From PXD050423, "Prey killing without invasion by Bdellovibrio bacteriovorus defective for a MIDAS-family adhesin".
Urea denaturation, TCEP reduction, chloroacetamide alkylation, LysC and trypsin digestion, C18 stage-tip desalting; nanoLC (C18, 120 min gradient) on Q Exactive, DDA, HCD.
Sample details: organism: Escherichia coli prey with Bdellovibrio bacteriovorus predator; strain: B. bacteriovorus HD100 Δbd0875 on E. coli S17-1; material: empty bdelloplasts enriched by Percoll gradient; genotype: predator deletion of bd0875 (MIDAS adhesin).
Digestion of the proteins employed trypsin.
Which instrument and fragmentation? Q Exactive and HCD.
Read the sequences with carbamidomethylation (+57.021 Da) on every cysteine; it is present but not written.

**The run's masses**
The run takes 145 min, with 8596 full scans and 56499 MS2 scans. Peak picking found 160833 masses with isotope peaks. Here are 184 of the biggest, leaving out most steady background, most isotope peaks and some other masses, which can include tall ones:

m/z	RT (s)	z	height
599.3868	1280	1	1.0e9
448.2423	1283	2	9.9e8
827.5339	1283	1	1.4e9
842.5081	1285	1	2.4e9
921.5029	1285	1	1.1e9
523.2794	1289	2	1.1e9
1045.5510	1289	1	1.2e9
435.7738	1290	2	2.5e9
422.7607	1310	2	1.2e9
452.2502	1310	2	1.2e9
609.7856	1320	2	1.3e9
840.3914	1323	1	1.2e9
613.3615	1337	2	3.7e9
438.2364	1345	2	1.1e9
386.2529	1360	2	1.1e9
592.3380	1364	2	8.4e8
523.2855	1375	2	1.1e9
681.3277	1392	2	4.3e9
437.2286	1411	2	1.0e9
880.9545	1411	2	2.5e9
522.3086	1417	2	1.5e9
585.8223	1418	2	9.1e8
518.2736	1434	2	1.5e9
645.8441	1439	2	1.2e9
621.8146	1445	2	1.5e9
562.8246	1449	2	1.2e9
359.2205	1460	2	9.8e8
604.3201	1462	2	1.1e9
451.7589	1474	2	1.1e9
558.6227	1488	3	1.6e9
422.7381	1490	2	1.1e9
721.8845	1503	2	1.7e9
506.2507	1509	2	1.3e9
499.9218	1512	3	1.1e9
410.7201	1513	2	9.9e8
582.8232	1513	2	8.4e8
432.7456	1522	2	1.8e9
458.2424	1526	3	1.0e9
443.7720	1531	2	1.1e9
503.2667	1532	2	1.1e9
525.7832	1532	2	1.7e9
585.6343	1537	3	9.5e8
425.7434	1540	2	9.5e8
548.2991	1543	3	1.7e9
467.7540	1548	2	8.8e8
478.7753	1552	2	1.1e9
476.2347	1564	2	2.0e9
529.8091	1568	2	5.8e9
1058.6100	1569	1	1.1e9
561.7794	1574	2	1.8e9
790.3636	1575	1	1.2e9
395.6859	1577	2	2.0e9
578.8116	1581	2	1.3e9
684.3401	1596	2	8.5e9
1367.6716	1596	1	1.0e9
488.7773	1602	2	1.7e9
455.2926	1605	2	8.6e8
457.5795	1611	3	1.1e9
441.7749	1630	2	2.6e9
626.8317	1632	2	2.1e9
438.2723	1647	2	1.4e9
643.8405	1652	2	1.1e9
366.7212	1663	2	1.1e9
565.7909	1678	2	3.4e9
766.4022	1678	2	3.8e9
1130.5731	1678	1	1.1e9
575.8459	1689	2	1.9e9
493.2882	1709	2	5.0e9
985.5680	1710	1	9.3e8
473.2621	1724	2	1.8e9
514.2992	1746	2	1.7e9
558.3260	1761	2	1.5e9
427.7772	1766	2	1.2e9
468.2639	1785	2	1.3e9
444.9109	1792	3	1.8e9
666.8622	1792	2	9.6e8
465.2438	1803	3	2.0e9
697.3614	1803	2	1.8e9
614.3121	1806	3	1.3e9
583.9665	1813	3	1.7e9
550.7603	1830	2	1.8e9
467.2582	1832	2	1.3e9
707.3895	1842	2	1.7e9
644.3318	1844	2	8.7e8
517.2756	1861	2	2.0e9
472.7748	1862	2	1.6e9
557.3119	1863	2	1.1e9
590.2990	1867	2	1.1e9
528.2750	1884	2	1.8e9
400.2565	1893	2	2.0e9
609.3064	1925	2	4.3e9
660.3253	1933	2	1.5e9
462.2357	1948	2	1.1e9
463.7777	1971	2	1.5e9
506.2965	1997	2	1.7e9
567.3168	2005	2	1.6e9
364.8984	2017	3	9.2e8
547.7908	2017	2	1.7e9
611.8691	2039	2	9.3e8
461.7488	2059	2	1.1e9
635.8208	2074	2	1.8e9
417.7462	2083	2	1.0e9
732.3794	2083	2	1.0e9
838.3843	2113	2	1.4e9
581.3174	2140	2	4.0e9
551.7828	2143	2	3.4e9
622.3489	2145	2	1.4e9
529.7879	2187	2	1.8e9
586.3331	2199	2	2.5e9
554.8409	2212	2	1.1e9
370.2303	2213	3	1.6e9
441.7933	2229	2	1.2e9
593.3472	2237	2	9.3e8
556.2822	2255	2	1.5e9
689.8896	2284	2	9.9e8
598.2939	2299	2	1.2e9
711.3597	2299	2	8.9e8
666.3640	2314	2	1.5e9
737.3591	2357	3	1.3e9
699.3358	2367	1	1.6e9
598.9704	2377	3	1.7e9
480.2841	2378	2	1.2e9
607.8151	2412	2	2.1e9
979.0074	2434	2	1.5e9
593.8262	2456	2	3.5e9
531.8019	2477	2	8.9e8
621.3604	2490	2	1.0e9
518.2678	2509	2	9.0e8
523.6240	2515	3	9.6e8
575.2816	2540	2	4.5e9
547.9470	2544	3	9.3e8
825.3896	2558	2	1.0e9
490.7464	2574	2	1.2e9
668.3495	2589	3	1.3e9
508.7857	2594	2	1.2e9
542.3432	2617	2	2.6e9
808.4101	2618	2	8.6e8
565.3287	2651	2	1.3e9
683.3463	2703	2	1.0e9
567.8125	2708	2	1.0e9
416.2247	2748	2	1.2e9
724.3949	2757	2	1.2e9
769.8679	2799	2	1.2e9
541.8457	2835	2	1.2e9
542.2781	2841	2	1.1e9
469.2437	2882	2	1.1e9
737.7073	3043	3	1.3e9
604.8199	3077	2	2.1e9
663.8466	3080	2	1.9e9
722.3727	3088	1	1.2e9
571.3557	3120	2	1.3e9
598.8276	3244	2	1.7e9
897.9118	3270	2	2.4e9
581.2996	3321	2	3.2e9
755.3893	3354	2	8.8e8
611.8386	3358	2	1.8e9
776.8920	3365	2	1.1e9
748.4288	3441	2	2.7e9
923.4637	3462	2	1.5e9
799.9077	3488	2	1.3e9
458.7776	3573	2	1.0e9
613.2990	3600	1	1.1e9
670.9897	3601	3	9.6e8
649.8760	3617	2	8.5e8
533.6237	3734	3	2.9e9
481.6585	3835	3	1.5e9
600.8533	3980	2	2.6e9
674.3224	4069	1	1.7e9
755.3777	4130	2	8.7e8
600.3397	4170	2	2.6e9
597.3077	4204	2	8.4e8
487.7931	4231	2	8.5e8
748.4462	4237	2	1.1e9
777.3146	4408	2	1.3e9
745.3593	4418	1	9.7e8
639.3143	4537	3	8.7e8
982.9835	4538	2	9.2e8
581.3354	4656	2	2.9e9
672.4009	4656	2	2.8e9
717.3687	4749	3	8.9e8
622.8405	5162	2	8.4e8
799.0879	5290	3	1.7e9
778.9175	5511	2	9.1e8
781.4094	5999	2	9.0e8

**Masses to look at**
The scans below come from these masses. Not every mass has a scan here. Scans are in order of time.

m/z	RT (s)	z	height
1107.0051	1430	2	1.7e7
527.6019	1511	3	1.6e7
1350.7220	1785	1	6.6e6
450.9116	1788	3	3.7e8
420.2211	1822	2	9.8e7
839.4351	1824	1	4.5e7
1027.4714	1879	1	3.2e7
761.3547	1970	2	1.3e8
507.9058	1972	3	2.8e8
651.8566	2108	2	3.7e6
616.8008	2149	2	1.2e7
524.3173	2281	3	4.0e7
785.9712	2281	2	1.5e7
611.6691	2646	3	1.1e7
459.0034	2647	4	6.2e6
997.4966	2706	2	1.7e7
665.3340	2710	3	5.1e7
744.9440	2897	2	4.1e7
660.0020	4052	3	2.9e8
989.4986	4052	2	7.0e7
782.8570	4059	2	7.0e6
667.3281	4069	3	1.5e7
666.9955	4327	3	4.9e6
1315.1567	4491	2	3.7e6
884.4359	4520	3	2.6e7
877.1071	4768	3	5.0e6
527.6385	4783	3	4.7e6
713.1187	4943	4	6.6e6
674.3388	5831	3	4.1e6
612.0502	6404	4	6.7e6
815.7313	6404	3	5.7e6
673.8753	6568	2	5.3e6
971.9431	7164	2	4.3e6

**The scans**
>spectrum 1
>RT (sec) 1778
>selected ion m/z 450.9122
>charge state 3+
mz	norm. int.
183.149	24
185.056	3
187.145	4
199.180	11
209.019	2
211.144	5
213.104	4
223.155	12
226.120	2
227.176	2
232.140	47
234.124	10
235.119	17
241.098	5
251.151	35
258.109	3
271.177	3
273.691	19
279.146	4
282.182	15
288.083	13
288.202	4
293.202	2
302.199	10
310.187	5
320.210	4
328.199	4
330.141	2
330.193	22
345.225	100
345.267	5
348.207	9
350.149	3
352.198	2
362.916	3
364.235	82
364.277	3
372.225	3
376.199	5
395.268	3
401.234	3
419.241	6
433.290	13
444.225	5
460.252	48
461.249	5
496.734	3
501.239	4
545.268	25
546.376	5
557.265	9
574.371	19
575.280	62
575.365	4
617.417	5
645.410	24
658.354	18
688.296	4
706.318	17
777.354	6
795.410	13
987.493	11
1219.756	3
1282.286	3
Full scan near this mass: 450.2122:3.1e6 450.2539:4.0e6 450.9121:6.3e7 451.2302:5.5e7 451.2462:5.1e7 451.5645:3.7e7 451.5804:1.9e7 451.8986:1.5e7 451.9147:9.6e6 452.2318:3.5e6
Labelled peaks:
ion	m/z
int. PI-CO	183.149
a2	199.180
int. PI	211.144
int. IH-CO	223.155
b2	227.176
int. HP	235.119
int. IH	251.151
y2-NH3	271.177
int. PIA	282.182
int. DDG	288.083
y2	288.202
y3-NH3	328.199
y3	345.225
b3	364.235
int. HPIA	419.241
y4	460.252
a5	546.376
y5-H2O	557.265
b5	574.371
y5	575.280
a6	617.417
b6	645.410
y6	706.318
y7	777.354
y9	987.493
Proposed sequence: LIHPIAMDDGLR (confidence 99%)

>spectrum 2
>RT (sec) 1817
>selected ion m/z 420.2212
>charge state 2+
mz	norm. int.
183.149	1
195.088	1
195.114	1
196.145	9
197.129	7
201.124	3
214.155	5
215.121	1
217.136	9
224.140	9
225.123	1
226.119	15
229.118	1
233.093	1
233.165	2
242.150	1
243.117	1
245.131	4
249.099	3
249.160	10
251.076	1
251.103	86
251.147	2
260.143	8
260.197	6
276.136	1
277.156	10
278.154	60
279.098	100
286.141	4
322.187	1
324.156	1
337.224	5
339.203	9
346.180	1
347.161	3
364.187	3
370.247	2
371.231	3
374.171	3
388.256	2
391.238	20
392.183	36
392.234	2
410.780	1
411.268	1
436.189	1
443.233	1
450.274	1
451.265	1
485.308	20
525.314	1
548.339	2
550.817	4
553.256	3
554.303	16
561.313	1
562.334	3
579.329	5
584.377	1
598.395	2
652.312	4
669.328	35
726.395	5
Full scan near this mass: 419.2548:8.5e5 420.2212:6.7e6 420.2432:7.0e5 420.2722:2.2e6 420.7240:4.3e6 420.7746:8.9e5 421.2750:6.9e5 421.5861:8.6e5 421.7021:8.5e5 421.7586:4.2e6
Labelled peaks:
ion	m/z
y2-H2O	260.143
y2	278.154
b3	286.141
y3	391.238
int. IDY	392.183
y4	554.303
y5	669.328
Proposed sequence: GIDYLMK (confidence 95%)

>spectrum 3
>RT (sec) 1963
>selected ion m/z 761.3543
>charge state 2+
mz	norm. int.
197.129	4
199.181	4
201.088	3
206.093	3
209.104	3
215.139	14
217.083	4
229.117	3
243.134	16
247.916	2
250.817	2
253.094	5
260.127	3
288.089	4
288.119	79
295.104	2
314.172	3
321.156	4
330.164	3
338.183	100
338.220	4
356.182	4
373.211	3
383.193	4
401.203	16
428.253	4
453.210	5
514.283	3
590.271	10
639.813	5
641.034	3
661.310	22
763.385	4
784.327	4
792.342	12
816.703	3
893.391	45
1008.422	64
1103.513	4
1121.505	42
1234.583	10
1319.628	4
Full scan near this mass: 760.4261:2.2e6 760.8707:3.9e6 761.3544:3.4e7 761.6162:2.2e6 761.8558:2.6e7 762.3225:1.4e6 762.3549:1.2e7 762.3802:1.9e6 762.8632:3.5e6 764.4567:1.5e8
Labelled peaks:
ion	m/z
int. AE	201.088
int. AH	209.104
int. EL-CO	215.139
int. DT	217.083
int. LD	229.117
int. EL	243.134
int. HD	253.094
a3	260.127
b3	288.119
int. AEL	314.172
y2-NH3	321.156
int. LDT	330.164
y2	338.183
a4	373.211
b4-H2O	383.193
b4	401.203
y3	453.210
b5	514.283
y4	590.271
y5	661.310
y6	792.342
y7	893.391
y8	1008.422
y9	1121.505
y10	1234.583
Proposed sequence: SAELLDTMAHDYR (confidence 99%)

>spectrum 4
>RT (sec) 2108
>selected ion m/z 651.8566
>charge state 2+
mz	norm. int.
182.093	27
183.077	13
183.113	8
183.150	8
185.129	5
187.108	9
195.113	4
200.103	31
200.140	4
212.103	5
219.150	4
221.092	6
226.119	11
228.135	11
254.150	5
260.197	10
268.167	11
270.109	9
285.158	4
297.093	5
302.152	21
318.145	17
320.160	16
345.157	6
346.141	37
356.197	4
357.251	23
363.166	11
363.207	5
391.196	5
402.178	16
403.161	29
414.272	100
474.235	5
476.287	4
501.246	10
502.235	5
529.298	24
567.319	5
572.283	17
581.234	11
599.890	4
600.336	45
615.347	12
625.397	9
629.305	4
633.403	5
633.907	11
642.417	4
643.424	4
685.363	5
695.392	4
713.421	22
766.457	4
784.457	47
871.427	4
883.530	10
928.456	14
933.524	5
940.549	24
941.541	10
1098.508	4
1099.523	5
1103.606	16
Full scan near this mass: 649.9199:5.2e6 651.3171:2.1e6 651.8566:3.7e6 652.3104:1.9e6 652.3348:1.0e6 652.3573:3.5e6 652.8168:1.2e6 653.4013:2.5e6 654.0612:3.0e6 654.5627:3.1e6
Labelled peaks:
ion	m/z
b2-H2O	182.093
b2-NH3	183.077
int. AI	185.129
b2	200.103
int. YG	221.092
int. GVA	228.135
y2	260.197
int. GPL	268.167
int. DGP	270.109
int. YGV	320.160
b3-H2O	345.157
b3-NH3	346.141
y3	357.251
b3	363.166
int. AYGV	391.196
b4-H2O	402.178
b4-NH3	403.161
y4	414.272
b5-H2O	501.246
b5-NH3	502.235
y5	529.298
b6-H2O	572.283
y6	600.336
b7-H2O	685.363
y7	713.421
y8	784.457
b9-H2O	871.427
y9	883.530
b10-H2O	928.456
y10	940.549
y11	1103.606
Proposed sequence: QAYGVAIADGPLK (confidence 99%)

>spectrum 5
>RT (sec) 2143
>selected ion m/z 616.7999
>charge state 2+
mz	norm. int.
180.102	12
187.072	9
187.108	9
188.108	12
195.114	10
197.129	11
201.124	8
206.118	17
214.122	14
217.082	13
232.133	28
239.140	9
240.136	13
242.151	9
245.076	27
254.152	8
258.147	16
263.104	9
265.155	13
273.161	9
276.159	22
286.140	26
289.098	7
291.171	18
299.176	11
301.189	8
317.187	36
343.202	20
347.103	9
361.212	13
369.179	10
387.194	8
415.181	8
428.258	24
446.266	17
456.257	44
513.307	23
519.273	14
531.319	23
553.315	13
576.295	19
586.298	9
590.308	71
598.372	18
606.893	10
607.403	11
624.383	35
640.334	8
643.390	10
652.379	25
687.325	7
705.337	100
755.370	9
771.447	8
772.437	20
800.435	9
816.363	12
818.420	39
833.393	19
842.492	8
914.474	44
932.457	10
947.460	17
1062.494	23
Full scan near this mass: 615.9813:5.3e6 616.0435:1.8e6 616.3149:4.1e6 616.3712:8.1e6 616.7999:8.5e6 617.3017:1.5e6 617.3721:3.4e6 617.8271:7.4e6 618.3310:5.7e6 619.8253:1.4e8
Labelled peaks:
ion	m/z
a3	258.147
b3	286.140
int. DAC	347.103
b4	415.181
y4	519.273
y5	590.308
y6-H2O	687.325
y6	705.337
y7	818.420
y8	947.460
y9	1062.494
Proposed sequence: GLDEIDACIAR (confidence 99%)

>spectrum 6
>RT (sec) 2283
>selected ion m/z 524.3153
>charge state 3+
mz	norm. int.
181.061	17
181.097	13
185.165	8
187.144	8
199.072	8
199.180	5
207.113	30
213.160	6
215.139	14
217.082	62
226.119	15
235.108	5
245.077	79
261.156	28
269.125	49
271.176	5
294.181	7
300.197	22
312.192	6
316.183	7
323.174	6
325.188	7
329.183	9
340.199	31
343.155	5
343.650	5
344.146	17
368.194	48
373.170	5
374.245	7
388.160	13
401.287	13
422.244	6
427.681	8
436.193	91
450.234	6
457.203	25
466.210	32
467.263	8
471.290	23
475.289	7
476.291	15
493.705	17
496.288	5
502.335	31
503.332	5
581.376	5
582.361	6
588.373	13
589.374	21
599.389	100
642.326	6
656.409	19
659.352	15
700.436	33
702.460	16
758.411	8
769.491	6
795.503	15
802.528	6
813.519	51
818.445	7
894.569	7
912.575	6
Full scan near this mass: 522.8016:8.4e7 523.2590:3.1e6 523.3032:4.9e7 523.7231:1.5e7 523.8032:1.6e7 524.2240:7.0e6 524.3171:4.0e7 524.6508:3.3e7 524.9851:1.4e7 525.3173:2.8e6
Labelled peaks:
ion	m/z
int. PGN	269.125
y2-NH3	271.176
int. LTP-H2O	294.181
y5++	300.197
int. LTP	312.192
int. PGNV	368.194
y3	401.287
int. PGNVV	467.263
y4	502.335
y5-H2O	581.376
y5-NH3	582.361
y5	599.389
b6-NH3	642.326
b6	659.352
y6	700.436
y7-H2O	795.503
y7	813.519
y8-H2O	894.569
Proposed sequence: YKPGNVVLTPTILR (confidence 90%)

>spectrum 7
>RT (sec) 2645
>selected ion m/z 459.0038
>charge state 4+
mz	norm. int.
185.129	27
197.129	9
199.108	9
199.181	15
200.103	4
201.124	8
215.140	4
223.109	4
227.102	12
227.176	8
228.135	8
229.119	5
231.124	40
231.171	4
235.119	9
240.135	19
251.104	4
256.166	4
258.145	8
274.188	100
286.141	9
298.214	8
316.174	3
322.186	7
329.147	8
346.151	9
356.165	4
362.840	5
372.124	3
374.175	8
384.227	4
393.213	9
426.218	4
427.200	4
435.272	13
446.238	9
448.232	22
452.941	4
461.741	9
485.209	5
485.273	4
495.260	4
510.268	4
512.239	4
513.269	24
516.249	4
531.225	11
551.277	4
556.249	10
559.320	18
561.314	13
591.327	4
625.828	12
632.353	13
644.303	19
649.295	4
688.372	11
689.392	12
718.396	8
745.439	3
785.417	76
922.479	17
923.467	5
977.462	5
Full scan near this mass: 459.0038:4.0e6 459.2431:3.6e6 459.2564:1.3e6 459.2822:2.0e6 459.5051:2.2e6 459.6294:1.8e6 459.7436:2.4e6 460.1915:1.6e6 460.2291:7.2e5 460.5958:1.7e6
Labelled peaks:
ion	m/z
int. AIA	256.166
a3	258.145
y2	274.188
b3	286.141
int. LLA	298.214
y7++	393.213
y4	446.238
y8++	461.741
int. PEIGD	512.239
y5	559.320
y11++	625.828
y6	688.372
y7	785.417
y8	922.479
Proposed sequence: DGLLAIAEKHPEIGDVR (confidence 99%)

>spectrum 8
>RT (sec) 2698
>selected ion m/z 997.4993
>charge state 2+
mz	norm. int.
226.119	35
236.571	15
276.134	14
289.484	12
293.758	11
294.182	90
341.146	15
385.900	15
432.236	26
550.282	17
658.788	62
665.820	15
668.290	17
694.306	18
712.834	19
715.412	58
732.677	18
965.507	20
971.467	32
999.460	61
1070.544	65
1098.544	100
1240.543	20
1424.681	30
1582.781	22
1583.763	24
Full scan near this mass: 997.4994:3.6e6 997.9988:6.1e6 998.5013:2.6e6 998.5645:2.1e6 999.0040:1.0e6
Labelled peaks:
ion	m/z
b2	276.134
y2	294.182
b3	432.236
b8	999.460
a9	1070.544
b9	1098.544
Proposed sequence: FQRPYGSYVM[+15.9949]ENVLFK (confidence 90%)

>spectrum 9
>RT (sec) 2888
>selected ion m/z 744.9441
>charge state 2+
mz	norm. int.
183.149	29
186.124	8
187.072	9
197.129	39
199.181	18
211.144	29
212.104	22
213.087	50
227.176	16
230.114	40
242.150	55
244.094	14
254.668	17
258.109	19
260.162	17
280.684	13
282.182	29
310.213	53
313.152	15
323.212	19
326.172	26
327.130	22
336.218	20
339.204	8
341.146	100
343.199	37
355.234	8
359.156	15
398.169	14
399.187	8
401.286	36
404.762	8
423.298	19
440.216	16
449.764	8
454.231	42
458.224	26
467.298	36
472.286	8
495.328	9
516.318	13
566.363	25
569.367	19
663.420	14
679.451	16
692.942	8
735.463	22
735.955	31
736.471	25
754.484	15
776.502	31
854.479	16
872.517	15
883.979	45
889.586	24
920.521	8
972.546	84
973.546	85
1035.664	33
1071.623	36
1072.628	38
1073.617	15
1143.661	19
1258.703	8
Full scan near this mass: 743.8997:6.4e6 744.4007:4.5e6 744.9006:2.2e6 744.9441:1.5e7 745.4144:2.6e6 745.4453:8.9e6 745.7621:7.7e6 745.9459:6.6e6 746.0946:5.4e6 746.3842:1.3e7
Labelled peaks:
ion	m/z
a2	183.149
b2	211.144
y2-H2O	242.150
y2	260.162
b3	326.172
y3-H2O	355.234
b4	454.231
y5	569.367
y7	754.484
b9	920.521
y10	1035.664
Proposed sequence: LPDQPLAGKPVLIQ (confidence 70%)

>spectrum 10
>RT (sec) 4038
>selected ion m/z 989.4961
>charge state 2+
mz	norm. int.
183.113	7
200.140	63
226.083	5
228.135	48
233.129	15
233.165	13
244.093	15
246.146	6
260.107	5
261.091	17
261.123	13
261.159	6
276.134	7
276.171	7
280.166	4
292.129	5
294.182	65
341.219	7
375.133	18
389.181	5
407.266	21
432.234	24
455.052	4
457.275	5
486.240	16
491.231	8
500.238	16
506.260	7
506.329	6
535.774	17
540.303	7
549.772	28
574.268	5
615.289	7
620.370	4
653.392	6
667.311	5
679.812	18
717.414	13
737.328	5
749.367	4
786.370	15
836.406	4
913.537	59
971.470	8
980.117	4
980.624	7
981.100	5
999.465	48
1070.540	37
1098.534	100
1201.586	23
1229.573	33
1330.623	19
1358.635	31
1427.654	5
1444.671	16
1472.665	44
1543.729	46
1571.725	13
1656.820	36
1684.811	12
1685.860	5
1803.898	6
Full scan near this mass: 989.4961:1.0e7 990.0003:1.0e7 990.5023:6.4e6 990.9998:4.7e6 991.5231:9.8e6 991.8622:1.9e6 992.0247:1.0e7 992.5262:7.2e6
Relative to scan 8, this peptide measures about 16.01 Da lighter. Recurring here: scan 8's b2, b3, b8, b9 and y2.
Labelled peaks:
ion	m/z
int. EN-H2O	226.083
int. PY-CO	233.129
int. LF-CO	233.165
int. EN	244.093
int. ME	261.091
int. PY	261.123
int. LF	261.159
b2	276.134
y2-H2O	276.171
y2	294.182
int. MEN	375.133
y3	407.266
b3	432.234
b8-H2O++	491.231
b8++	500.238
y4	506.329
b9++	549.772
b10++	615.289
y5	620.370
int. PYGSYV	667.311
b11++	679.812
b6	749.367
b13++	786.370
b7	836.406
a8	971.470
b8	999.465
a9	1070.540
b9	1098.534
a10	1201.586
b10	1229.573
a11	1330.623
b11	1358.635
a12	1444.671
b12	1472.665
a13	1543.729
b13	1571.725
a14	1656.820
b14	1684.811
y14-NH3	1685.860
Proposed sequence: FQRPYGSYVMENVLFK (confidence 99%)

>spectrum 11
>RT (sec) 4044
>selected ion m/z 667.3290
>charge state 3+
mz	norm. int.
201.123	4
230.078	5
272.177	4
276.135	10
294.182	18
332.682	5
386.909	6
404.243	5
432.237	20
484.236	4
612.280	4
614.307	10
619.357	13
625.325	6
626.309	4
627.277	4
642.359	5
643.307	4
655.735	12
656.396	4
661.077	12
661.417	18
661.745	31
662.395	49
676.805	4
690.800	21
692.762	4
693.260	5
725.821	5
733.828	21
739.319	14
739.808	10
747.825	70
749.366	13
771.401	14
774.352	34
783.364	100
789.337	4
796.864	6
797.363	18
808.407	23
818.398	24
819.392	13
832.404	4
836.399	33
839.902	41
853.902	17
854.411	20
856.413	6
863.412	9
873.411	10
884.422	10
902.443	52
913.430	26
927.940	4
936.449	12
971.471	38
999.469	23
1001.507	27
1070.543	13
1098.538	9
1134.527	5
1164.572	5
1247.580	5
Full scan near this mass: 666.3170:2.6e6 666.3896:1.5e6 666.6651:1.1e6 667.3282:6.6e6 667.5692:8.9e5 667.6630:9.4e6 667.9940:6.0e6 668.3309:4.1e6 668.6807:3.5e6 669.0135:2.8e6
Relative to scan 10, the neutral mass is about 21.99 Da heavier. Shared peaks include scan 10's b2, b3, b6, b7, b8, b9 and y2. Moved by the same mass, divided by the ion's charge: scan 10's b11++ to 690.800, b13++ to 797.363.
Labelled peaks:
ion	m/z
b2	276.135
y2	294.182
a3	404.243
b3	432.237
y10++	626.309
b11++	690.800
b12-NH3++	739.319
b12++	747.825
b6	749.366
y6	771.401
b13++	797.363
a7	808.407
b7-H2O	818.398
b7-NH3	819.392
b7	836.399
b14++	853.902
y14-NH3++	854.411
y7-H2O	884.422
y7	902.443
a8	971.471
b8	999.469
y8	1001.507
a9	1070.543
b9	1098.538
y9	1164.572
Proposed sequence: FQRPYGSYVMENVLFK, carrying a sodium ion in place of a proton (+21.982 Da) at an undetermined site (confidence 90%)

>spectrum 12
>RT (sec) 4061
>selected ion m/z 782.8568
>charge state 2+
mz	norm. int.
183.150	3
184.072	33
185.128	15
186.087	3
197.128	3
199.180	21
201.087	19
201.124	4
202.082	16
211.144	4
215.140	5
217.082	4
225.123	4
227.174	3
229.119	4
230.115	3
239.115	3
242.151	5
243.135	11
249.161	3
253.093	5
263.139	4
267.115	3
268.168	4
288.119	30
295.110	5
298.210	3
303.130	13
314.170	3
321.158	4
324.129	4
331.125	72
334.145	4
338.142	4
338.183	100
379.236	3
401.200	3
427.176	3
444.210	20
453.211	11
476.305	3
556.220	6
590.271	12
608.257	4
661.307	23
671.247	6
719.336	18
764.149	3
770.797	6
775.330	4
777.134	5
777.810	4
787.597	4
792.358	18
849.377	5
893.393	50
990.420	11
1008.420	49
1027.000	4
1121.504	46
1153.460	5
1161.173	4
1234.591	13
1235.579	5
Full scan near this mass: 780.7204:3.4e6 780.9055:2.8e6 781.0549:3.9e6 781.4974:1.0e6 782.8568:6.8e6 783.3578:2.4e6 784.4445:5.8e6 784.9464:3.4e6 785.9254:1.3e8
Against scan 3, this peptide measures about 43.01 Da heavier. Recurring here: scan 3's y2, y3, y4, y5, y7, y8, y9 and y10. Shifted by that mass: that scan's b3 to 331.125, b4 to 444.210.
Labelled peaks:
ion	m/z
b2-H2O	184.072
int. LL-CO	199.180
int. AE	201.087
int. LD-CO	201.124
b2	202.082
int. EL-CO	215.140
int. DT	217.082
int. EL-H2O	225.123
int. LL	227.174
int. LD	229.119
int. EL	243.135
int. HD	253.093
a3	303.130
int. AEL	314.170
y2-NH3	321.158
int. AHD	324.129
b3	331.125
y2	338.183
b4	444.210
y3	453.211
y4	590.271
y5	661.307
y7	893.393
y8-H2O	990.420
y8	1008.420
y9	1121.504
y10	1234.591
Proposed sequence: [+43.0058]-SAELLDTMAHDYR (confidence 90%)

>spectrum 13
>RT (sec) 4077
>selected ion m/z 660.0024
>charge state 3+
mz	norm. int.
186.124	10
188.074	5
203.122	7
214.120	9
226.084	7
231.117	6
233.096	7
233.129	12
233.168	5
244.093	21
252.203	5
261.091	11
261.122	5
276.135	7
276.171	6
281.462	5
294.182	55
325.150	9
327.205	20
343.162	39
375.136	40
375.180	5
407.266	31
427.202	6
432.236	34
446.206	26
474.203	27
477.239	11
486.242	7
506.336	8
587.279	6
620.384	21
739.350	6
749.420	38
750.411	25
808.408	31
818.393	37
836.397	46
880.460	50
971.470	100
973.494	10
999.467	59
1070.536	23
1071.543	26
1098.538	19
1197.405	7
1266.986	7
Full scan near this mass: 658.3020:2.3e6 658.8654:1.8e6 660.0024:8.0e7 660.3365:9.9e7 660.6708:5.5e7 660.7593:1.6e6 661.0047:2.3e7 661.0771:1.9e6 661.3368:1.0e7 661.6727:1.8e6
Same neutral mass as scan 10, in a different charge state. The peaks in common include that scan's b2, b3, b8, b9, y2, y3 and y4.
Labelled peaks:
ion	m/z
int. NV-CO	186.124
int. VM-CO	203.122
int. NV	214.120
int. EN-H2O	226.084
int. VM	231.117
int. ME-CO	233.096
int. PY-CO	233.129
int. EN	244.093
int. ME	261.091
int. PY	261.122
b2	276.135
y2-H2O	276.171
y2	294.182
int. ENV-H2O	325.150
int. NVL	327.205
int. ENV	343.162
int. MEN	375.136
y3	407.266
b3	432.236
int. VMEN	474.203
y4	506.336
y6	749.420
b7-H2O	818.393
y7	880.460
a8	971.470
b8	999.467
a9	1070.536
a9 isotope	1071.543
b9	1098.538
Proposed sequence: FQRPYGSYVMENVLFK (confidence 99%)

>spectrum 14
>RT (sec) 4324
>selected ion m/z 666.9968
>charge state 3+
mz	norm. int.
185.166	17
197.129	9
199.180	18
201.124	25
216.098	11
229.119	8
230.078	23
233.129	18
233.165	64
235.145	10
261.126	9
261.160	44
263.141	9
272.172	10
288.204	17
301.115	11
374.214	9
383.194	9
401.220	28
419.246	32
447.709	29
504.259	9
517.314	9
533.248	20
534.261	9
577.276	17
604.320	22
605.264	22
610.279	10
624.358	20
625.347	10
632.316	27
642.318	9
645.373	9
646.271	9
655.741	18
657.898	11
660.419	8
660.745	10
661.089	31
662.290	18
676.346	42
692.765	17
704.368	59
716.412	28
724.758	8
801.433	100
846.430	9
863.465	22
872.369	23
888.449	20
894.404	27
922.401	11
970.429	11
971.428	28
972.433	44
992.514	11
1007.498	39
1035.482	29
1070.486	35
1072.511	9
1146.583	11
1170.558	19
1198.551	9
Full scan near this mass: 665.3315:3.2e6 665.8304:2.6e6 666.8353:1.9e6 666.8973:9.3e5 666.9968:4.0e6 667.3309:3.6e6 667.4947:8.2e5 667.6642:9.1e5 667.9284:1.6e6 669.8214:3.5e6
Labelled peaks:
ion	m/z
int. PGLD	383.194
y7++	401.220
y3	419.246
y4	534.261
b6	662.290
y6	704.368
y7	801.433
a8	894.404
b8	922.401
a9	1007.498
b9	1035.482
a10	1170.558
b10	1198.551
Proposed sequence: FGEGRDPYLYPGLDIMR (confidence 90%)

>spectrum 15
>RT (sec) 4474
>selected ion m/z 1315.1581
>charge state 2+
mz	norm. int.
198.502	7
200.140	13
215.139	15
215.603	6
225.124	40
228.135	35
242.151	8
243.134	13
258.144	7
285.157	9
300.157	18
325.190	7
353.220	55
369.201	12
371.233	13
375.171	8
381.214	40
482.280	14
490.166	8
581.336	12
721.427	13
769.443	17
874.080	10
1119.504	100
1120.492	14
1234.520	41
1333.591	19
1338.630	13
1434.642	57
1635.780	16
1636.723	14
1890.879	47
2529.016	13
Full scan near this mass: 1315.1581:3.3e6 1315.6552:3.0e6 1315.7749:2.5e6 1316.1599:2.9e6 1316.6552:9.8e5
Labelled peaks:
ion	m/z
int. IN-CO	200.140
a2	215.139
b2-H2O	225.124
int. IN	228.135
b2	243.134
int. NIG	285.157
b3	300.157
y3	369.201
b4-H2O	381.214
y4	482.280
b7-H2O	721.427
y9	1119.504
y10	1234.520
y11	1333.591
y12	1434.642
y18	1890.879
Proposed sequence: ELGVINIGGAGTITVDGQCYEIGHR (confidence 90%)

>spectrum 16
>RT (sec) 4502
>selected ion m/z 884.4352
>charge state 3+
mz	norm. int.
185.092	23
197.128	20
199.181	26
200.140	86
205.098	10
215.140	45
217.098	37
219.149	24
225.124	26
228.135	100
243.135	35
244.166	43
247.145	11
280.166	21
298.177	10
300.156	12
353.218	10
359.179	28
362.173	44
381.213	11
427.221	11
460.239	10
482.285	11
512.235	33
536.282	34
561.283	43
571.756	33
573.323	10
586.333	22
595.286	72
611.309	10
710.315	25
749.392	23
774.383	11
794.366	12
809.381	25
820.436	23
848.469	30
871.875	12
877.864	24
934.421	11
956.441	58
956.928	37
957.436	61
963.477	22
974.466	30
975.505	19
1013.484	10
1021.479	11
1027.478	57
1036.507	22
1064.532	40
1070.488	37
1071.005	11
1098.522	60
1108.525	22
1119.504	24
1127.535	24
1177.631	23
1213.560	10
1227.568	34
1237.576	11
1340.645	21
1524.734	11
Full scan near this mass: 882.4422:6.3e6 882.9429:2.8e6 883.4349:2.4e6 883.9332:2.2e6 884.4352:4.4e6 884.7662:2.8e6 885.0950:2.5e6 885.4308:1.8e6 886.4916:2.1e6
Labelled peaks:
ion	m/z
a2	215.140
b2-H2O	225.124
b2	243.135
b3	300.156
b4-H2O	381.213
y4	482.285
y6	774.383
y7	934.421
y18++	956.928
y18++ isotope	957.436
y19++	1013.484
y20++	1070.488
y9	1119.504
Proposed sequence: ELGVINIGGAGTITVDGQCYEIGHR with a sodium ion in place of a proton (+21.982 Da); the site is not settled (confidence 40%)

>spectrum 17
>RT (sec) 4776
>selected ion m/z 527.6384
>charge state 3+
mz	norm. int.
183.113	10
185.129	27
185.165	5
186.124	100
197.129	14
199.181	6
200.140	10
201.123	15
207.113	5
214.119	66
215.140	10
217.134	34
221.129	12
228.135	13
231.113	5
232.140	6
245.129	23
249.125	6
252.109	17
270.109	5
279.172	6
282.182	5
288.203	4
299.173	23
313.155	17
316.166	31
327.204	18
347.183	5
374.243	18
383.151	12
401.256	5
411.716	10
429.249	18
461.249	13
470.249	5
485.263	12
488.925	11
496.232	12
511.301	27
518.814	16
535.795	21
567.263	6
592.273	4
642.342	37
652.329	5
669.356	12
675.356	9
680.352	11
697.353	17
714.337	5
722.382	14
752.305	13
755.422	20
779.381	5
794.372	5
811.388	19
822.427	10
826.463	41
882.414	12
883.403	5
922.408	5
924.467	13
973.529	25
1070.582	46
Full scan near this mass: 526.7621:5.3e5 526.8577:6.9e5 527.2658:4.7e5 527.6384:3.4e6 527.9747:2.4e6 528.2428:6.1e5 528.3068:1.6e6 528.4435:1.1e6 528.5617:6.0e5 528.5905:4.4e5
Labelled peaks:
ion	m/z
b2	185.129
b3	299.173
int. PFA	316.166
int. INV	327.204
y3	374.243
int. MHN	383.151
int. IPFA	429.249
int. LMHN	496.232
y4	511.301
y9++	535.795
y5	642.342
int. PFALMH	697.353
y6	755.422
y7	826.463
y8	973.529
y9	1070.582
Proposed sequence: AINVIPFALMHNLK (confidence 99%)

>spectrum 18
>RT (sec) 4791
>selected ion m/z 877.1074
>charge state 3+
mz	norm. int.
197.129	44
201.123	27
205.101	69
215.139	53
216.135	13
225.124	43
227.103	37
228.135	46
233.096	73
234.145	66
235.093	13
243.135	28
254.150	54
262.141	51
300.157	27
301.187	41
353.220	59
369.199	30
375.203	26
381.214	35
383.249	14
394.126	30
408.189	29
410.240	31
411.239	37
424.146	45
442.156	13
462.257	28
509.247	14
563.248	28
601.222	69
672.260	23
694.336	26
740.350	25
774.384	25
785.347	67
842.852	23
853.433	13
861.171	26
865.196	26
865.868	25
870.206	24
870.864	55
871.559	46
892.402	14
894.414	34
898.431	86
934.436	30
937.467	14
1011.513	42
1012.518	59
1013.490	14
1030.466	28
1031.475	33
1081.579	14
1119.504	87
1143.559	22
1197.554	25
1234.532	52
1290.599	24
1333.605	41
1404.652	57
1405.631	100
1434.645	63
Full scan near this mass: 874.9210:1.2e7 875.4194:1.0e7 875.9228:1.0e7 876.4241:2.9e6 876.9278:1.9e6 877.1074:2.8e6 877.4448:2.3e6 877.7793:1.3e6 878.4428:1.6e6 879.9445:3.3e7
The same neutral mass as scan 15, at another charge, but 5 min later. Recurring here: that scan's b2, b3, y3, y9, y10, y11 and y12.
Labelled peaks:
ion	m/z
a2	215.139
b2-H2O	225.124
int. IGG	228.135
b2	243.135
b3	300.157
y3	369.199
b4-H2O	381.214
y6	774.384
y7	934.436
y9	1119.504
y10	1234.532
y11	1333.605
y12	1434.645
Proposed sequence: ELGVINIGGAGTITVDGQCYEIGHR (confidence 90%)

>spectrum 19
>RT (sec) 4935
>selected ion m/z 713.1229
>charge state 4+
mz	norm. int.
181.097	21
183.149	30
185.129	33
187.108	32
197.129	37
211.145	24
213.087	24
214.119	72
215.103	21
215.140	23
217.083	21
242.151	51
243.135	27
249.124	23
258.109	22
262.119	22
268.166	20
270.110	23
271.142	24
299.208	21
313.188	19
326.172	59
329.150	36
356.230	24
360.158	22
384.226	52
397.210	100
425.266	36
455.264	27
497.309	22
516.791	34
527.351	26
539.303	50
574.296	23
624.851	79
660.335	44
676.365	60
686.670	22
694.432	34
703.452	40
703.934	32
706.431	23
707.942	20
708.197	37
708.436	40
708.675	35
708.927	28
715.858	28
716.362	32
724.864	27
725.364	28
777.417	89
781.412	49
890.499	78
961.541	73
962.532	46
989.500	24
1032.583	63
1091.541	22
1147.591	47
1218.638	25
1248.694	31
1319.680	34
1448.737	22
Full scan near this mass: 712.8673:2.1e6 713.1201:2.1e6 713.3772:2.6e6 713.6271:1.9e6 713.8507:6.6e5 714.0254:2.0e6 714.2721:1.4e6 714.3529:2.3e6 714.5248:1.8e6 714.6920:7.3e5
Labelled peaks:
ion	m/z
int. AI	185.129
int. DV-CO	187.108
int. LT-H2O	197.129
b3	214.119
int. DV	215.103
int. LT	215.140
int. TD	217.083
int. AIG	242.151
int. LE	243.135
int. ADA	258.109
int. AAIG	313.188
a5	356.230
b5	384.226
y3	425.266
b6	497.309
y9++	516.791
y4	539.303
y10++	574.296
y12++	660.335
y5	676.365
y13-H2O++	715.858
y13-NH3++	716.362
y13++	724.864
y13++ isotope	725.364
y6	777.417
y14++	781.412
y7	890.499
y8	961.541
y9	1032.583
y10	1147.591
y11	1218.638
y12	1319.680
y13	1448.737
Proposed sequence: AAAIGIAMGSGTDVALETADAALTHNHLR via the M+2 peak (confidence 90%)

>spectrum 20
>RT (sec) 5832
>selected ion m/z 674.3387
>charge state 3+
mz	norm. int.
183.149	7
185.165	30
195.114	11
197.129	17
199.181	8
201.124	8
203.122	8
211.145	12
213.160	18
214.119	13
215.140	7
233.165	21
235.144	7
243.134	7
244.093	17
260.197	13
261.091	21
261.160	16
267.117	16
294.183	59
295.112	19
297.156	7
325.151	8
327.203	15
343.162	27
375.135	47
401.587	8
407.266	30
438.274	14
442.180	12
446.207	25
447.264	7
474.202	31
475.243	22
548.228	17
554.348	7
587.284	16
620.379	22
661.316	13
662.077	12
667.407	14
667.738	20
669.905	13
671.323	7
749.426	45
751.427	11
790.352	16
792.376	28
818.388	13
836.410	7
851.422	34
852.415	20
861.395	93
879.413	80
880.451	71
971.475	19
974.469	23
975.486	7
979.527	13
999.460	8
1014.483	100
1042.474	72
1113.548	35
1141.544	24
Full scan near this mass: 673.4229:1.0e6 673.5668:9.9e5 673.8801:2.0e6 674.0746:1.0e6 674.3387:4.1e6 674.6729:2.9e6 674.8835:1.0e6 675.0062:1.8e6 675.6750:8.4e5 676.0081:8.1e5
Compared with scan 13, this peptide measures about 43.01 Da heavier. The peaks in common include that scan's y2, y3, y6 and y7. Moved by the same mass: that scan's b3 to 475.243, b8 to 1042.474, b9 to 1141.544.
Labelled peaks:
ion	m/z
y2	294.183
int. ENV-H2O	325.151
int. NVL	327.203
int. ENV	343.162
int. MEN	375.135
y3	407.266
int. VMEN	474.202
b3	475.243
y5	620.379
y6	749.426
b6	792.376
a7	851.422
b7-H2O	861.395
b7	879.413
y7	880.451
y8	979.527
a8	1014.483
b8	1042.474
a9	1113.548
b9	1141.544
Proposed sequence: [+43.0058]-FQRPYGSYVMENVLFK (confidence 80%)

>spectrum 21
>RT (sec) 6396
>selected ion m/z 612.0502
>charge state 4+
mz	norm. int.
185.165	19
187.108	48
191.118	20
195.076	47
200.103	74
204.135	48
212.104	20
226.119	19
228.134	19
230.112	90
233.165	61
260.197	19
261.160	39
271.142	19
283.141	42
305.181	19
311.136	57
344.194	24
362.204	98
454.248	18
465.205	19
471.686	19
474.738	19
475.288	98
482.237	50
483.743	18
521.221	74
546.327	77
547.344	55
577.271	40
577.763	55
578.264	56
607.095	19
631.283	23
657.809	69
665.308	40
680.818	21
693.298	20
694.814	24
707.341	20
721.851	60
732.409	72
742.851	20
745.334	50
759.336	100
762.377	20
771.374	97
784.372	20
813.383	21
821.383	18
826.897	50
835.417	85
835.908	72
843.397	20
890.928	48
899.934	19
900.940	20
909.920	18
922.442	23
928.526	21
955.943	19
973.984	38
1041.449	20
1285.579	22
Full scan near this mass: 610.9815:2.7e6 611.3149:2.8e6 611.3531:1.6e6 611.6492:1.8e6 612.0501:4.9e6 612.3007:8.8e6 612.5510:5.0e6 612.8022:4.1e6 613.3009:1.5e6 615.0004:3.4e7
Labelled peaks:
ion	m/z
y2-NH3	187.108
int. GAA	200.103
y2	204.135
b2-H2O	212.104
int. GAV	228.134
b2	230.112
int. GAAA	271.142
y3	305.181
y4-H2O	344.194
y4	362.204
int. PVWA	454.248
y5	475.288
b6-H2O	482.237
y6	546.327
y12++	665.308
y13++	721.851
y7	732.409
b8-NH3	759.336
y14-H2O++	762.377
y16-NH3++	826.897
y16++	835.417
y17-H2O++	890.928
y17++	899.934
y9	928.526
Proposed sequence: TQGAAAFEGAVIAYEPVWAIGTGK with a calcium ion in place of two protons (+37.947 Da); the site is not settled (confidence 90%)

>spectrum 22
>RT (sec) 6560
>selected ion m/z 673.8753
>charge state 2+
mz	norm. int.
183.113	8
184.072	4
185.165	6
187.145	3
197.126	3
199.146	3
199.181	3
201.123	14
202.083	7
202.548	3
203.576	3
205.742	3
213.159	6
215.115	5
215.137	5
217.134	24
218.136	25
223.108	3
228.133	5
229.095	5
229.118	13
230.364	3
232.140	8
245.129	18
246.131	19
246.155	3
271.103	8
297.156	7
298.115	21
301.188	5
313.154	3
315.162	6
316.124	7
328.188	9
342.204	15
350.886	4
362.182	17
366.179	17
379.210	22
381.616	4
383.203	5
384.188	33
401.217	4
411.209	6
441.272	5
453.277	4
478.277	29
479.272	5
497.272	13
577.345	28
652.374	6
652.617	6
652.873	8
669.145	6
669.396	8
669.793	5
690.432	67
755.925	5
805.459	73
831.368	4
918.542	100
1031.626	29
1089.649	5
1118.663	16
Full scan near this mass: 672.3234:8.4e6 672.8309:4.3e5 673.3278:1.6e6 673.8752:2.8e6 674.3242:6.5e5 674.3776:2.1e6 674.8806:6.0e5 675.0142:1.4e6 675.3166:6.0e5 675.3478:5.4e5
Labelled peaks:
ion	m/z
int. SL-H2O	183.113
int. NS-H2O	184.072
int. LV-CO	185.165
int. VV	199.146
int. SL	201.123
int. NS	202.083
int. LV	213.159
y2-NH3	215.115
b3	229.095
int. LD	229.118
y2	232.140
b4-H2O	298.115
b4	316.124
int. DLV	328.188
int. LLD	342.204
y3-NH3	362.182
y3	379.210
int. LDLV	441.272
y4	478.277
y5	577.345
y6	690.432
y7	805.459
y8	918.542
y9	1031.626
y10	1118.663
Proposed sequence: GGNSLLDLVVFGR (confidence 99%)

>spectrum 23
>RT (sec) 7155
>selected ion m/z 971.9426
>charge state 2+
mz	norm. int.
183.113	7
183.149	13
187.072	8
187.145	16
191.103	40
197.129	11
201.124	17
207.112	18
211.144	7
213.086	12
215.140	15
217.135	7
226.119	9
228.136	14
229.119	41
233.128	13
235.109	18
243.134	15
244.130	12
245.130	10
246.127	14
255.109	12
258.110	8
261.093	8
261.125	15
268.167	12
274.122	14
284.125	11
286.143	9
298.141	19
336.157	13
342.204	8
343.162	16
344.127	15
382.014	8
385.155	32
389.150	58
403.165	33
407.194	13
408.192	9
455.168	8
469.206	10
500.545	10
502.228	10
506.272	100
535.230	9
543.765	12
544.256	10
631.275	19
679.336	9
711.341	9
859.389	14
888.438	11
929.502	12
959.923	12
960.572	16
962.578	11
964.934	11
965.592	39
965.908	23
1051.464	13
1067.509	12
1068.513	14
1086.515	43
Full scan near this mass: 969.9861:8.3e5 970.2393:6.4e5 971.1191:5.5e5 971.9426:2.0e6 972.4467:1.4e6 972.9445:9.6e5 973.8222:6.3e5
Labelled peaks:
ion	m/z
y2	191.103
a2	201.124
b2	229.119
y3-H2O	244.130
int. TAY	336.157
int. LDN	343.162
int. ECL-H2O	385.155
b3	389.150
int. ECL	403.165
y4-H2O	407.194
b5	631.275
b7	859.389
b9-H2O	1068.513
b9	1086.515
Proposed sequence: VECLELDNLMETAYATA (confidence 90%)

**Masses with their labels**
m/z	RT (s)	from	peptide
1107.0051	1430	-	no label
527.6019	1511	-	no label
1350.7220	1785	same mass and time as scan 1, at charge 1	LIHPIAMDDGLR
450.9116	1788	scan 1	LIHPIAMDDGLR
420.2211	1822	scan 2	GIDYLMK
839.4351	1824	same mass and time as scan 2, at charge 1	GIDYLMK
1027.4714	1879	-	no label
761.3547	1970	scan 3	SAELLDTMAHDYR
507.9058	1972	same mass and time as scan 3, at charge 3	SAELLDTMAHDYR
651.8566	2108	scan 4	QAYGVAIADGPLK
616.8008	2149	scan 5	GLDEIDACIAR
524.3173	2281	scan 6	YKPGNVVLTPTILR
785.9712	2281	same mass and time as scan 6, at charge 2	YKPGNVVLTPTILR
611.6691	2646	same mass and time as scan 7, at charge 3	DGLLAIAEKHPEIGDVR
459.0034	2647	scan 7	DGLLAIAEKHPEIGDVR
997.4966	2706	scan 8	FQRPYGSYVM[+15.9949]ENVLFK
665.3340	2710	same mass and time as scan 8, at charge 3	FQRPYGSYVM[+15.9949]ENVLFK
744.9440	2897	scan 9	LPDQPLAGKPVLIQ (uncertain)
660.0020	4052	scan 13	FQRPYGSYVMENVLFK
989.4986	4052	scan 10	FQRPYGSYVMENVLFK
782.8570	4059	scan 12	[+43.0058]-SAELLDTMAHDYR
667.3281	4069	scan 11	FQRPYGSYVMENVLFK plus a sodium ion in place of a proton (+21.982 Da), site not determined
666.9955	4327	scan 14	FGEGRDPYLYPGLDIMR
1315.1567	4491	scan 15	ELGVINIGGAGTITVDGQCYEIGHR
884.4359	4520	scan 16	ELGVINIGGAGTITVDGQCYEIGHR and a sodium ion in place of a proton (+21.982 Da), position not fixed by the fragments (only a guess)
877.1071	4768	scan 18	ELGVINIGGAGTITVDGQCYEIGHR
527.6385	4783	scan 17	AINVIPFALMHNLK
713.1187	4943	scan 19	AAAIGIAMGSGTDVALETADAALTHNHLR via the M+2 peak
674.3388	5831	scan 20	[+43.0058]-FQRPYGSYVMENVLFK (uncertain)
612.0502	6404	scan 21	TQGAAAFEGAVIAYEPVWAIGTGK, carrying a calcium ion in place of two protons (+37.947 Da) at an undetermined site
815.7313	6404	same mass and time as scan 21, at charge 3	TQGAAAFEGAVIAYEPVWAIGTGK with a calcium ion in place of two protons (+37.947 Da); the site is not settled
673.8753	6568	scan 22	GGNSLLDLVVFGR
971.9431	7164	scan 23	VECLELDNLMETAYATA